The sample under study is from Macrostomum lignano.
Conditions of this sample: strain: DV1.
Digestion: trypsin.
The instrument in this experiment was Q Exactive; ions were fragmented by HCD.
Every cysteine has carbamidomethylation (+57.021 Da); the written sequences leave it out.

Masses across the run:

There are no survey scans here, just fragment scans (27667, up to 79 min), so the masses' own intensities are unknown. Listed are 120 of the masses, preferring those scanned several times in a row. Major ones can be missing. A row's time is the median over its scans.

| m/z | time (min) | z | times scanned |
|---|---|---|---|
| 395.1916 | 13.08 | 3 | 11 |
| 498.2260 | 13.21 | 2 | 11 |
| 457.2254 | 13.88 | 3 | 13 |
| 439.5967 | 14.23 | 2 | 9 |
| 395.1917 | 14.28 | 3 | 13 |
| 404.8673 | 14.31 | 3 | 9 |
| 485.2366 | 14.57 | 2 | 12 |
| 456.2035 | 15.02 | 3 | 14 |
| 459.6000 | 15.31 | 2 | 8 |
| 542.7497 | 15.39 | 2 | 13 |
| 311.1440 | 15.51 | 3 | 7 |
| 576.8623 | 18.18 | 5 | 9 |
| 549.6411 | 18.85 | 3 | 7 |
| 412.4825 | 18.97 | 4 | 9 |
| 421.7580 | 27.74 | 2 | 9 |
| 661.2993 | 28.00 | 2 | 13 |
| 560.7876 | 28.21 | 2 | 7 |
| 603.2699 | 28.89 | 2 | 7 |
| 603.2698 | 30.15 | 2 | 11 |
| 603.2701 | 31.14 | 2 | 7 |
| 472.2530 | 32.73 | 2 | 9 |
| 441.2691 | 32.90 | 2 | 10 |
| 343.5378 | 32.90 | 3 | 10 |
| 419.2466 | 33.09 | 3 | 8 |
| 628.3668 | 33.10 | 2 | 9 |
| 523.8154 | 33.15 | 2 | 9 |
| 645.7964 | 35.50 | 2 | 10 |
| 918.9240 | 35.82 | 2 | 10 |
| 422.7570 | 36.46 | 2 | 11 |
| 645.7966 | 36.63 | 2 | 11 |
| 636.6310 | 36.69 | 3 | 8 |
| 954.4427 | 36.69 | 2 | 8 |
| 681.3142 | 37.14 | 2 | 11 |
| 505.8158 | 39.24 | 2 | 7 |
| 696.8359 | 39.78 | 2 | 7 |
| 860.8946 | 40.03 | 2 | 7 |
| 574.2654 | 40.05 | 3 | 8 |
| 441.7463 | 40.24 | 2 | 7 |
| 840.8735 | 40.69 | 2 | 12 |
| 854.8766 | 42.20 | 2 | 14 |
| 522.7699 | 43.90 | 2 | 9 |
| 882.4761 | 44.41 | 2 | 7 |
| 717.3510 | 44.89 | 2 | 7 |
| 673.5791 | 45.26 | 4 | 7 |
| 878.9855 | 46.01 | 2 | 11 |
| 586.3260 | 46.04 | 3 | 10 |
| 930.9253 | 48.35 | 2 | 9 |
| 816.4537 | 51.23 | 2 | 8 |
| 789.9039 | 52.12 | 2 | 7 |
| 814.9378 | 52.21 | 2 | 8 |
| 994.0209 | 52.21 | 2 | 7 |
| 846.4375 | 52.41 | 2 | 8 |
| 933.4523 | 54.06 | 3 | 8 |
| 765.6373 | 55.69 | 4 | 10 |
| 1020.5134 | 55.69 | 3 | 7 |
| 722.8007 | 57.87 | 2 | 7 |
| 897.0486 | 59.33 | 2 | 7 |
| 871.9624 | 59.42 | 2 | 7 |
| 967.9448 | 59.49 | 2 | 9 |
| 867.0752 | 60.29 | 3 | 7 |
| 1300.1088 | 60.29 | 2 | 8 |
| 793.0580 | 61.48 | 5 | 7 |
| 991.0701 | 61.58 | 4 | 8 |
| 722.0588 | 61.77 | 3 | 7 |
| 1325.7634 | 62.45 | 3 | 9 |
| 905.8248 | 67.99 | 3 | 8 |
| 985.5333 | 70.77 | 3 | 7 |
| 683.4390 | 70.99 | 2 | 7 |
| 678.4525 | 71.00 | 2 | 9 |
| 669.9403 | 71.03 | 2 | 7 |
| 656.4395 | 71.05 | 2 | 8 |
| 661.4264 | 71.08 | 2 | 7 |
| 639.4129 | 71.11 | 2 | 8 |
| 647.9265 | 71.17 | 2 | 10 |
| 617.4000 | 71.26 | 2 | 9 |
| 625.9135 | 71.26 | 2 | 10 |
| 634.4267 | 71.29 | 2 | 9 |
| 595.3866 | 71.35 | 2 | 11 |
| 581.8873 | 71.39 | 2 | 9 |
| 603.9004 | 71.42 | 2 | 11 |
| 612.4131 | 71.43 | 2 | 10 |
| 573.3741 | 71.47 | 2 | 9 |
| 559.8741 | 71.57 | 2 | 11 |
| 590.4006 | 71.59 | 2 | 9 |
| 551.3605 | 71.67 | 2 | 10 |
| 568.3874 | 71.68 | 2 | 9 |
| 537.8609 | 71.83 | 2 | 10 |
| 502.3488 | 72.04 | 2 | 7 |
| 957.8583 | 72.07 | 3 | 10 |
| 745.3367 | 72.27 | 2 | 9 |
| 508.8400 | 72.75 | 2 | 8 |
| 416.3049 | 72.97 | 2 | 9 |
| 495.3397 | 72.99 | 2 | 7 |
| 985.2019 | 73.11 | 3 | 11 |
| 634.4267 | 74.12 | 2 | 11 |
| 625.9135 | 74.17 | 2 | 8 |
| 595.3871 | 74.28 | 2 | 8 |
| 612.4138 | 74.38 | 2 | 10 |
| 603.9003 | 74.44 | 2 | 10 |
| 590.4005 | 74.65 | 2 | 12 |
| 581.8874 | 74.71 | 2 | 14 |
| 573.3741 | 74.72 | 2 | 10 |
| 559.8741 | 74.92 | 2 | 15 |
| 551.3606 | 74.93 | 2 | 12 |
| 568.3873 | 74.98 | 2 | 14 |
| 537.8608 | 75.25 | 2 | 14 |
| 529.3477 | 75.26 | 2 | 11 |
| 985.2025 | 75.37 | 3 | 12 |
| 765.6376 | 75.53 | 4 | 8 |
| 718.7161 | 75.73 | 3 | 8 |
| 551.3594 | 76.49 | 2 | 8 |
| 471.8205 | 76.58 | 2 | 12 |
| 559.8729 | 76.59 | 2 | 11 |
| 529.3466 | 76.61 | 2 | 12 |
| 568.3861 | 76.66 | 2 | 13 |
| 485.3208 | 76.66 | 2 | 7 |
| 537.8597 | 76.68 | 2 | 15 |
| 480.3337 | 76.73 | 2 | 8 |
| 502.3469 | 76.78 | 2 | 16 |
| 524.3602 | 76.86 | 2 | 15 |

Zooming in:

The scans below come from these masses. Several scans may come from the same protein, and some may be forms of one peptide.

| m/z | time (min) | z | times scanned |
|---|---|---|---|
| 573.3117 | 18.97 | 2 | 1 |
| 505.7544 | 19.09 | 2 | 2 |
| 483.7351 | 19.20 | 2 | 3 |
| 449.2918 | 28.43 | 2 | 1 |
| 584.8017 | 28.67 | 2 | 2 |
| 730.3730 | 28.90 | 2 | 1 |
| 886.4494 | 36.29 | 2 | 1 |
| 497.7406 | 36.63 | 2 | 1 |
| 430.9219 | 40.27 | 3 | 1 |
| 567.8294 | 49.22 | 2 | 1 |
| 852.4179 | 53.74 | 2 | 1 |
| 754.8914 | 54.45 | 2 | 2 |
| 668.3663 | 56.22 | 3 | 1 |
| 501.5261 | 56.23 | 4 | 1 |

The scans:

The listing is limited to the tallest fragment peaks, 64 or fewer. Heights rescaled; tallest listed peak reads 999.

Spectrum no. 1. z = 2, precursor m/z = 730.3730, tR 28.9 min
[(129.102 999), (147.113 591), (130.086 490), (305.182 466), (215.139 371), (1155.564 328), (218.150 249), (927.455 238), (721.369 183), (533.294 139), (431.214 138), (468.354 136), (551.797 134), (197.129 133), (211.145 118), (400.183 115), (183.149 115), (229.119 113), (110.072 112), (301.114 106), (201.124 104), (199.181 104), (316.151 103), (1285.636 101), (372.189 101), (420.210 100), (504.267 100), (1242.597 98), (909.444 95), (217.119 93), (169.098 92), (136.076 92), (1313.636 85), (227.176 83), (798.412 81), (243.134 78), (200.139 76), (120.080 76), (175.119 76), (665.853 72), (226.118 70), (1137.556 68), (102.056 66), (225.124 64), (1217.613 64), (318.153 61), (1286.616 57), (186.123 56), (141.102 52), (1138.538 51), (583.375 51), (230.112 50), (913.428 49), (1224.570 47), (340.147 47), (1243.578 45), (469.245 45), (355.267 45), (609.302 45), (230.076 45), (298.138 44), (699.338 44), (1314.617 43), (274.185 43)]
Matched peaks: 102.056 a1, 129.102 y1-H2O, 130.086 y1-NH3, 147.113 y1, 200.139 y2-H2O, 201.124 y2-NH3, 215.139 a2, 218.150 y2, 225.124 b2-H2O, 229.119 int(LD), 230.076 int(DN), 243.134 b2, 301.114 int(DNA), 305.182 y3, 316.151 y6-NH3^2, 340.147 b3-H2O, 420.210 y4, 533.294 y5, 551.797 y10^2, 665.853 y12^2, 699.338 b6, 721.369 parent-H2O^2, 909.444 b8-H2O, 927.455 b8, 1137.556 b10-H2O, 1138.538 b10-NH3, 1155.564 b10, 1217.613 y11, 1242.597 b11, 1285.636 a12, 1313.636 b12
Leading candidate: ELDNARLDLDSAK
How sure: 99%
Runners-up: none close

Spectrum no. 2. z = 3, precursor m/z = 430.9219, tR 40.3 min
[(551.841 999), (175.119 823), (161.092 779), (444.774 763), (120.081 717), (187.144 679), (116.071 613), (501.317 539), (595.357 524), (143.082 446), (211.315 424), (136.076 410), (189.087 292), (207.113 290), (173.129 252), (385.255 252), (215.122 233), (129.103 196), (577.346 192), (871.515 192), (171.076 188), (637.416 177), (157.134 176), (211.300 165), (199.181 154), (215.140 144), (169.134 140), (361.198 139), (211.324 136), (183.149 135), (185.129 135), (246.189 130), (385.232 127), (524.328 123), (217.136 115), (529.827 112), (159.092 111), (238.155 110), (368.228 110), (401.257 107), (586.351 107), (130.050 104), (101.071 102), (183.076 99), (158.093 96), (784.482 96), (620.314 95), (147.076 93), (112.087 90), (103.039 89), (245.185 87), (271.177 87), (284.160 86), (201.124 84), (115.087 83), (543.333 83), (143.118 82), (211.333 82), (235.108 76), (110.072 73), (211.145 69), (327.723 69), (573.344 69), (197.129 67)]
Matched peaks: 112.087 imm R-NH3, 120.081 imm F, 158.093 y1-NH3, 161.092 a2, 171.076 b2-H2O, 173.129 int(LS-CO), 175.119 y1, 183.149 int(PL-CO), 187.144 int(TL-CO), 189.087 b2, 197.129 int(TL-H2O), 201.124 int(LS), 207.113 int(SF-CO), 211.145 int(PL), 215.140 int(TL), 235.108 int(SF), 327.723 y5^2, 368.228 y3-NH3, 385.255 y3, 401.257 y6^2, 444.774 y7^2, 501.317 y8^2, 524.328 y4-NH3, 551.841 y9^2, 586.351 y10-H2O^2, 595.357 y10^2, 637.416 y5-NH3, 784.482 y6-NH3, 871.515 y7-NH3
Leading candidate: TSTLSFLRPLR
How sure: 99%
Runners-up: none close

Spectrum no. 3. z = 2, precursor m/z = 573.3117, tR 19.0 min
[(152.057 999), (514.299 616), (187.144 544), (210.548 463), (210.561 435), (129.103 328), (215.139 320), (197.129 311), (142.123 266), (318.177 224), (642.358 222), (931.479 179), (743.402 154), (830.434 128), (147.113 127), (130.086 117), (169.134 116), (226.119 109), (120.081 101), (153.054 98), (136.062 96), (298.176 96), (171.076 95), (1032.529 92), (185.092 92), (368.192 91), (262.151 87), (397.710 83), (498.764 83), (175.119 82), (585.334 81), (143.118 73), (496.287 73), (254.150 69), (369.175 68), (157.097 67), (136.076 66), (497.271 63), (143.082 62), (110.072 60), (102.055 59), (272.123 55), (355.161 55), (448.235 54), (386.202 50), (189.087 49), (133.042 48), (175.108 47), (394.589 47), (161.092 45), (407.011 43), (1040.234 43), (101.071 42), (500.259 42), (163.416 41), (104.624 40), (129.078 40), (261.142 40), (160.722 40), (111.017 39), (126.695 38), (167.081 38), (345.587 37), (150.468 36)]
Matched peaks: 129.103 y1-H2O, 130.086 y1-NH3, 147.113 y1, 187.144 a2, 197.129 b2-H2O, 215.139 b2, 226.119 int(GAP), 254.150 int(PVG), 298.176 b3-H2O, 318.177 y3, 368.192 int(PVGN), 497.271 y5-NH3, 514.299 y5, 585.334 y6, 642.358 y7, 743.402 y8, 830.434 y9, 931.479 y10, 1032.529 y11
Leading candidate: ITTSTGAPVGNK
How sure: 99%
Runners-up: none close

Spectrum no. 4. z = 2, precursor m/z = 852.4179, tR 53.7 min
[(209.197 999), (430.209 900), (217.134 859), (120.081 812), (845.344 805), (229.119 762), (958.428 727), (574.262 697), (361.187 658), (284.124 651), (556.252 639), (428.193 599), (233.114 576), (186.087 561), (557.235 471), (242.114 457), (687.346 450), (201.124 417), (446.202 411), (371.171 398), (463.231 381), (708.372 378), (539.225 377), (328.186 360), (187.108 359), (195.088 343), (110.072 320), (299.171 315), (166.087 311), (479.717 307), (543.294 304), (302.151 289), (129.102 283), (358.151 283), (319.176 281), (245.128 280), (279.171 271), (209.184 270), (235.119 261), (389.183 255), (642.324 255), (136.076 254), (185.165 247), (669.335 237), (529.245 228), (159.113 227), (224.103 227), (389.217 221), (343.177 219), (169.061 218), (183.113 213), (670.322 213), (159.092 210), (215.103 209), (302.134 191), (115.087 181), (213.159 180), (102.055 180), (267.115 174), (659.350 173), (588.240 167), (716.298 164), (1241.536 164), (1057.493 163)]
Matched peaks: none
Leading candidate: not identified

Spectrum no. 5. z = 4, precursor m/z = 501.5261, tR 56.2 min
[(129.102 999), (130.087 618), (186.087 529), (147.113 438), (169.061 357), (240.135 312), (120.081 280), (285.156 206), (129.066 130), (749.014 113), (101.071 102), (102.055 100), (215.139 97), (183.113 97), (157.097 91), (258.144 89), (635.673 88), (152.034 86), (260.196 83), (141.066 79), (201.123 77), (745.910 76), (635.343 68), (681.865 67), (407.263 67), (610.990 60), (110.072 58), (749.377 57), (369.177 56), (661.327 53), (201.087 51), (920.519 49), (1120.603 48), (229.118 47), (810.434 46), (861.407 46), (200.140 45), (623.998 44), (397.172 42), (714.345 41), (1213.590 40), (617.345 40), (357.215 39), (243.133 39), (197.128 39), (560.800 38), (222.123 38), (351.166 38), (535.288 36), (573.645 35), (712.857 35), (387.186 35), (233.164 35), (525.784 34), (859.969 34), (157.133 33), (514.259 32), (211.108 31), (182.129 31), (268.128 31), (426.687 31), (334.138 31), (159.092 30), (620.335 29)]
Matched peaks: 101.071 imm Q, 102.055 imm E, 120.081 imm F, 129.102 a2, 130.087 y1-NH3, 147.113 y1, 157.097 b2, 186.087 int(GQ), 201.087 int(AE), 201.123 int(VE-CO), 211.108 int(VE-H2O), 215.139 int(EL-CO), 229.118 int(VE), 240.135 int(EK-H2O), 243.133 int(EL), 258.144 int(EK), 260.196 y2, 268.128 b3-NH3, 285.156 b3, 357.215 int(VEK), 369.177 int(EKE-H2O), 387.186 int(EKE), 407.263 y3, 514.259 int(LERD), 560.800 y9^2, 573.645 y14^3, 617.345 y10^2, 635.343 y16^3, 635.673 y16^3 iso1, 681.865 y11^2, 745.910 y12^2, 810.434 y13^2, 859.969 y14^2, 920.519 y7, 1120.603 y9
Leading candidate: VGQVEKELAELERDFIK
How sure: 99%
Runners-up: none close

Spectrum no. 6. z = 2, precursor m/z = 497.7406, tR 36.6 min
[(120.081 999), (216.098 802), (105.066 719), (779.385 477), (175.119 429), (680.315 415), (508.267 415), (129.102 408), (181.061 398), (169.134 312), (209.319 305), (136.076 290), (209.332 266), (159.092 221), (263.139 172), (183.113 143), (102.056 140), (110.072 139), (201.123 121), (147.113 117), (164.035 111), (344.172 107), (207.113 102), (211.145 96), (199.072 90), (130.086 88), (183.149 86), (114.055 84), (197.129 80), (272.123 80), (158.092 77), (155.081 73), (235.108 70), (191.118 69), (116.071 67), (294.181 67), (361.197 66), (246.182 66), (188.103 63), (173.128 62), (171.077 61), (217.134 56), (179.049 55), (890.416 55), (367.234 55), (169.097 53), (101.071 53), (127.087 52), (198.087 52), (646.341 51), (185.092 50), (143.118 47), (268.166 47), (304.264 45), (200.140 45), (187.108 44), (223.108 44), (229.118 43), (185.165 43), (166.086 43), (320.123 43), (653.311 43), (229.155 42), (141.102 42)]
Matched peaks: 101.071 imm Q, 120.081 imm F, 158.092 y1-NH3, 159.092 imm W, 175.119 y1, 188.103 a2, 198.087 b2-H2O, 199.072 b2-NH3, 216.098 b2, 272.123 int(VGD), 320.123 int(GDF), 344.172 y2-NH3, 361.197 y2, 508.267 y3, 680.315 y5, 779.385 y6, 890.416 y7-NH3
Leading candidate: SQVGDFWR
How sure: 99%
Runners-up: none close

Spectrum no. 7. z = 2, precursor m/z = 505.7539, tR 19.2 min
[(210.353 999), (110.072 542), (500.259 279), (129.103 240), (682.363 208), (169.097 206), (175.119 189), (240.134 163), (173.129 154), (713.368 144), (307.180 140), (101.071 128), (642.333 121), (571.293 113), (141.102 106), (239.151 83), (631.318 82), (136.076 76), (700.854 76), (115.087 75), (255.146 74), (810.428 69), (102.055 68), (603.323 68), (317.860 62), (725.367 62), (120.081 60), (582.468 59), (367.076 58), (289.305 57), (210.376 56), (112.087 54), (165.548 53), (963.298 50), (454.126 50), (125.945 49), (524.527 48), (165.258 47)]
Matched peaks: 102.055 a1, 112.087 imm R-NH3, 175.119 y1, 500.259 y5, 571.293 y6, 642.333 y7, 713.368 y8, 810.428 y9
Leading candidate: [Acetyl]-SAPAAAPGGNR
How sure: 95%
Runners-up: none close

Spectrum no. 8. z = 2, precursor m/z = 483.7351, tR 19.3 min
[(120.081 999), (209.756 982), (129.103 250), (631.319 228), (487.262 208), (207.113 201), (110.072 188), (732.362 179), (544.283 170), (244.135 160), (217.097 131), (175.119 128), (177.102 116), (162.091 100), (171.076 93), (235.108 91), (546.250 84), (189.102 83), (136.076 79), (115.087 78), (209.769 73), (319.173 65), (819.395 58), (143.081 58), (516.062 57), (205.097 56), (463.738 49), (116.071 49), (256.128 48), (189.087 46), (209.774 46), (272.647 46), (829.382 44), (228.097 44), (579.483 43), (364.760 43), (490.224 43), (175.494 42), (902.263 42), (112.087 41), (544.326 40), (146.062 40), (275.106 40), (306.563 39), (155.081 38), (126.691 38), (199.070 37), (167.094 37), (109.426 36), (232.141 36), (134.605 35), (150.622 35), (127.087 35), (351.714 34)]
Matched peaks: 112.087 imm R-NH3, 120.081 imm F, 127.087 int(GP-CO), 155.081 int(GP), 171.076 int(ST-H2O), 175.119 y1, 189.087 int(ST), 207.113 a2, 217.097 b2-H2O, 232.141 y2, 235.108 b2, 244.135 y5^2, 256.128 int(PAS), 272.647 y6^2, 319.173 y3, 487.262 y5, 544.283 y6, 631.319 y7, 732.362 y8, 819.395 y9
Leading candidate: FSTSGPASGR
How sure: 99%
Runners-up: none close

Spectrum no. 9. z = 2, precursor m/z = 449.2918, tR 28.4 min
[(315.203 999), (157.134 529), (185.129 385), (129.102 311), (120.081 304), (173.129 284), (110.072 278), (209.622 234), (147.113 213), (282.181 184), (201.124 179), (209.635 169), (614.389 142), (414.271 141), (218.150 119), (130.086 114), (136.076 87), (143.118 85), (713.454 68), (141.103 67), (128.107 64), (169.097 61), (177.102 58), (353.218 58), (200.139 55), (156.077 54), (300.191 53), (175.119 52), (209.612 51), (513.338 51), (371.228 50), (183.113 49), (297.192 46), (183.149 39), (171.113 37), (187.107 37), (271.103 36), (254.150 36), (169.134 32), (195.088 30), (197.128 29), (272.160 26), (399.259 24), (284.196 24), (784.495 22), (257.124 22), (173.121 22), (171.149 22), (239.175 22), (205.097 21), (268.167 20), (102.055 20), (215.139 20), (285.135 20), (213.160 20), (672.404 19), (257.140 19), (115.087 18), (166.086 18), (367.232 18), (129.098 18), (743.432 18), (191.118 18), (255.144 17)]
Matched peaks: 129.102 y1-H2O, 130.086 y1-NH3, 141.103 int(PA-CO), 143.118 int(AV-CO), 147.113 y1, 157.134 a2, 169.097 int(PA), 169.134 int(VP-CO), 171.113 int(AV), 185.129 b2, 197.128 int(VP), 200.139 y2-H2O, 201.124 y2-NH3, 218.150 y2, 254.150 int(AVT-H2O), 268.167 int(VPA), 272.160 int(AVT), 282.181 int(VTV-H2O), 284.196 b3, 297.192 y3-H2O, 300.191 int(VTV), 315.203 y3, 367.232 b4-H2O, 371.228 int(AVTV), 399.259 int(VTVV), 414.271 y4, 513.338 y5, 614.389 y6, 713.454 y7, 784.495 y8
Leading candidate: LAVTVVPAK
How sure: 99%
Runners-up: none close

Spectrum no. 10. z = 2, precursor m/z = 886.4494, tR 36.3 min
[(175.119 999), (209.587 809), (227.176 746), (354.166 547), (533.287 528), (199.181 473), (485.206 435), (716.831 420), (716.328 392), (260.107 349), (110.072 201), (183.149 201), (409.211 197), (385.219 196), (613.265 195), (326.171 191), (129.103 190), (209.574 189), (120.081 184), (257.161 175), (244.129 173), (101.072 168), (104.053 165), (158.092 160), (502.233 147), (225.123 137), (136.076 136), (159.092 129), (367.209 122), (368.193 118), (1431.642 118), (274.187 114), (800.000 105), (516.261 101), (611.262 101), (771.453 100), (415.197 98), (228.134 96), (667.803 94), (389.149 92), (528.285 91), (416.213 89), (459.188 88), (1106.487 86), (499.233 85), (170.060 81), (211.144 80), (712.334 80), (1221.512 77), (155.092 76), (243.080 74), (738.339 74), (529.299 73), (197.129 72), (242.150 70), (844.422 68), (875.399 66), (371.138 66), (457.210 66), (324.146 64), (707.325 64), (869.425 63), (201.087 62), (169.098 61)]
Matched peaks: 110.072 imm H, 136.076 imm Y, 158.092 y1-NH3, 175.119 y1, 199.181 a2, 227.176 b2, 326.171 int(PLD), 611.262 y11^2, 667.803 y12^2, 707.325 y13-H2O^2, 716.328 y13^2, 716.831 y13^2 iso1, 738.339 y6, 875.399 y7, 1106.487 y10, 1221.512 y11, 1431.642 y13
Leading candidate: ILIPLDGSSHAEEAYR selected as M+1
How sure: 90%
Runners-up: none close

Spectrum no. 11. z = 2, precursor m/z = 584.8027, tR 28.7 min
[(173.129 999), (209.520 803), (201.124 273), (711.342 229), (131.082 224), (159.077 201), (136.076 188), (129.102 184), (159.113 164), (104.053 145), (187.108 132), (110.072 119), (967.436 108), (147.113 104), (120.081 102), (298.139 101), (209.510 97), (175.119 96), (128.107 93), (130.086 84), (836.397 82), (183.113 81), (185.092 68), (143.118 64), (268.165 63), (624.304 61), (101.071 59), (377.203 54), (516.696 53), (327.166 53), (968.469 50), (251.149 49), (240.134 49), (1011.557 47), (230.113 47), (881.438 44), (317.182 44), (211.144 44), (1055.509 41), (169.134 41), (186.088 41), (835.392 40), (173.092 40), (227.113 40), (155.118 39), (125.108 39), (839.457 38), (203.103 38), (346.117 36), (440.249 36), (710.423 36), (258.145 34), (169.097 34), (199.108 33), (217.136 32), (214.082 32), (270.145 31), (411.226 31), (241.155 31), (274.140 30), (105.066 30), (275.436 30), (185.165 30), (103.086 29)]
Matched peaks: 120.081 imm F, 173.129 a2, 175.119 y1, 183.113 b2-H2O, 201.124 b2, 240.134 int(SGI-H2O), 258.145 int(SGI), 270.145 b3-H2O, 327.166 b4-H2O, 440.249 b5-H2O, 624.304 y5, 711.342 y6, 881.438 y8, 968.469 y9, 1055.509 y10
Leading candidate: LSSGISSTFNR
How sure: 99%
Runners-up: none close

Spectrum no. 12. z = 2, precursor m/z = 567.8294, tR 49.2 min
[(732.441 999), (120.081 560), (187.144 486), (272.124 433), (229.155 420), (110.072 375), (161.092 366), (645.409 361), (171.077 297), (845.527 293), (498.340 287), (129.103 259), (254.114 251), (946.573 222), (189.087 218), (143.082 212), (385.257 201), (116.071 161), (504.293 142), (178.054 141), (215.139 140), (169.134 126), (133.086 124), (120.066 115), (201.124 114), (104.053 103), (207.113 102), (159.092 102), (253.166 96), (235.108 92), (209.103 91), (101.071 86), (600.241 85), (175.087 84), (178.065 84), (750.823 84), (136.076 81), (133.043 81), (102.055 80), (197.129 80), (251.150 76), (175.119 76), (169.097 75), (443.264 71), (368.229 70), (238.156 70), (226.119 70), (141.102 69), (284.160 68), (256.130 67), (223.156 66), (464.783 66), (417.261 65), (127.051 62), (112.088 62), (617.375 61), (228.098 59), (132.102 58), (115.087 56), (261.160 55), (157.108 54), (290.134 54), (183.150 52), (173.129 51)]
Matched peaks: 112.088 imm R-NH3, 120.081 imm F, 132.102 y1, 161.092 a2, 171.077 b2-H2O, 173.129 int(LS-CO), 187.144 int(TL-CO), 189.087 b2, 197.129 int(TL-H2O), 201.124 int(LS), 207.113 int(SF-CO), 215.139 int(TL), 229.155 y2, 235.108 int(SF), 261.160 int(FL), 272.124 b3-H2O, 290.134 b3, 368.229 y3-NH3, 385.257 y3, 417.261 int(FLR), 464.783 y8-H2O^2, 498.340 y4, 504.293 int(SFLR), 645.409 y5, 732.441 y6, 845.527 y7, 946.573 y8
Leading candidate: TSTLSFLRPL
How sure: 99%
Runners-up: none close

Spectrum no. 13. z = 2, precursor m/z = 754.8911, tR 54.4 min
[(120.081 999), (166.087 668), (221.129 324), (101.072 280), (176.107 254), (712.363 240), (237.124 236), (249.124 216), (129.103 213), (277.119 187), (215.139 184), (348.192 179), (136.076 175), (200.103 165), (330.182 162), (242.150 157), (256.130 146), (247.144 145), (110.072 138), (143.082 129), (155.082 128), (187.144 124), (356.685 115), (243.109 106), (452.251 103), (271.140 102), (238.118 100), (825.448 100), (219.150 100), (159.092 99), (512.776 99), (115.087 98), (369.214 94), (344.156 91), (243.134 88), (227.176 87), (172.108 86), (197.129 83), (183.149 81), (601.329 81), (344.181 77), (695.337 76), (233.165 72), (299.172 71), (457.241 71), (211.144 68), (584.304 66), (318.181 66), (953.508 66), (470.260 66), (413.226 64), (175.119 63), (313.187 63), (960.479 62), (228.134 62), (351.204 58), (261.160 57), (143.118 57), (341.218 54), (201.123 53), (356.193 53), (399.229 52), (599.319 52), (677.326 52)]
Matched peaks: none
Leading candidate: unknown

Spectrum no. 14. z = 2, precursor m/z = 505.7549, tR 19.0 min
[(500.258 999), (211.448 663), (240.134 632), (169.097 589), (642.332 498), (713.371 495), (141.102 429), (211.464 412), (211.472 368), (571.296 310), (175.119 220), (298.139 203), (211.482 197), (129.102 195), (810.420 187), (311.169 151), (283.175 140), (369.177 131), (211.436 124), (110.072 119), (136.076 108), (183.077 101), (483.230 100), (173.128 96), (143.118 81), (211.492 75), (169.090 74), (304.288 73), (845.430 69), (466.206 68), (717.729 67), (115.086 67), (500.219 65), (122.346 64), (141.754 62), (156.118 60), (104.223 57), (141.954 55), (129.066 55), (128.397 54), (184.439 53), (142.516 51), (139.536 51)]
Same precursor as scan 7 and at about the same time. Shared peaks include that scan's y1, y5, y6, y7, y8 and y9.
Matched peaks: 175.119 y1, 183.077 b2-H2O, 240.134 int(APA), 298.139 b3, 311.169 int(APAA), 369.177 b4, 483.230 y5-NH3, 500.258 y5, 571.296 y6, 642.332 y7, 713.371 y8, 810.420 y9
Leading candidate: [Acetyl]-SAPAAAPGGNR
How sure: 98%
Runners-up: none close

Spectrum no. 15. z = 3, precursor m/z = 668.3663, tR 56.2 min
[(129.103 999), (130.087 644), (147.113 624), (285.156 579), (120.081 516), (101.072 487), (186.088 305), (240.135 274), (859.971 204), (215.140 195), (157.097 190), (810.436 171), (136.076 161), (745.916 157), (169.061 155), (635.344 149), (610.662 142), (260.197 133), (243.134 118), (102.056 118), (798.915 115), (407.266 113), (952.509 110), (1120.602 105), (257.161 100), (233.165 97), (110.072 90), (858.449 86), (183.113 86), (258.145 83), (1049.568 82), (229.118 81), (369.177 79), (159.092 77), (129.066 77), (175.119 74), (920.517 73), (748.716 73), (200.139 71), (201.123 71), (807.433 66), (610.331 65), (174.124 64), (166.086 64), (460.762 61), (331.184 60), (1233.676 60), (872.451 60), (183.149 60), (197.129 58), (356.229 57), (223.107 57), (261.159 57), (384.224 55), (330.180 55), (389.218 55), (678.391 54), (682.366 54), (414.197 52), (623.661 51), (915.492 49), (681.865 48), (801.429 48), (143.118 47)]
Same neutral mass as scan 5, at another charge and at about the same time. Shared peaks include scan 5's y3, y7, y9, y11^2, y12^2, y13^2, y14^2 and y16^3.
Matched peaks: 101.072 imm Q, 102.056 imm E, 120.081 imm F, 129.103 a2, 130.087 y1-NH3, 147.113 y1, 157.097 b2, 186.088 int(GQ), 201.123 int(VE-CO), 215.140 int(EL-CO), 229.118 int(VE), 233.165 int(FI-CO), 240.135 int(EK-H2O), 243.134 int(EL), 257.161 a3, 258.145 int(EK), 260.197 y2, 261.159 int(FI), 285.156 b3, 331.184 y5-NH3^2, 356.229 a4, 384.224 b4, 407.266 y3, 414.197 int(GQVE), 460.762 y7^2, 635.344 y16^3, 678.391 y5, 681.865 y11^2, 682.366 y11^2 iso1, 745.916 y12^2, 798.915 b14^2, 801.429 y13-H2O^2, 807.433 y6, 810.436 y13^2, 859.971 y14^2, 872.451 b15^2, 915.492 y15-NH3^2, 920.517 y7, 952.509 y16^2, 1049.568 y8, 1120.602 y9, 1233.676 y10
Leading candidate: VGQVEKELAELERDFIK
How sure: 99%
Runners-up: none close

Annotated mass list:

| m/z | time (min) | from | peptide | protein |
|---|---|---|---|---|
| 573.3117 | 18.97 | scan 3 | ITTSTGAPVGNK | Catalase core domain-containing protein (A0A267H0T7) |
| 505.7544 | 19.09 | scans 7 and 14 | [Acetyl]-SAPAAAPGGNR | Usp domain-containing protein (A0A1I8IC91) |
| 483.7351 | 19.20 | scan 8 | FSTSGPASGR | Usp domain-containing protein (A0A1I8IC91) |
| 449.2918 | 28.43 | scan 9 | LAVTVVPAK | Usp domain-containing protein (A0A1I8IC91) |
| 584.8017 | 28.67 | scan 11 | LSSGISSTFNR | BAR domain-containing protein (A0A1I8H145) |
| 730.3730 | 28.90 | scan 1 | ELDNARLDLDSAK | BAR domain-containing protein (A0A1I8H145) |
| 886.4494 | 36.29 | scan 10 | ILIPLDGSSHAEEAYR selected as M+1 | Usp domain-containing protein (A0A1I8IC91) |
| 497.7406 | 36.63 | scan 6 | SQVGDFWR | Catalase core domain-containing protein (A0A267H0T7) |
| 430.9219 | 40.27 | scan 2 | TSTLSFLRPLR | BAR domain-containing protein (A0A1I8H145) |
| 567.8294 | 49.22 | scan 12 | TSTLSFLRPL | BAR domain-containing protein (A0A1I8H145) |
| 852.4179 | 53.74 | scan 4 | unassigned | - |
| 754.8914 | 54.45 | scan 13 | unassigned | - |
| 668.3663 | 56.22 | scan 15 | VGQVEKELAELERDFIK | BAR domain-containing protein (A0A1I8H145) |
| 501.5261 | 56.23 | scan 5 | VGQVEKELAELERDFIK | BAR domain-containing protein (A0A1I8H145) |

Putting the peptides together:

- Scans 1, 2, 5, 11, 12 and 15: 5 peptides of BAR domain-containing protein (A0A1I8H145). These scans cover residues 6-16, 116-143 and 159-171 of its 248 residues.
- Scans 3 and 6: 2 peptides of Catalase core domain-containing protein (BOX15_Mlig009428g2, A0A267H0T7). These scans cover residues 25-36 and 441-448 of its 505 residues.
- Scans 7, 8, 9, 10 and 14: 4 peptides of Usp domain-containing protein (A0A1I8IC91). These scans cover residues 2-12, 14-29, 152-160 and 163-172 of its 179 residues.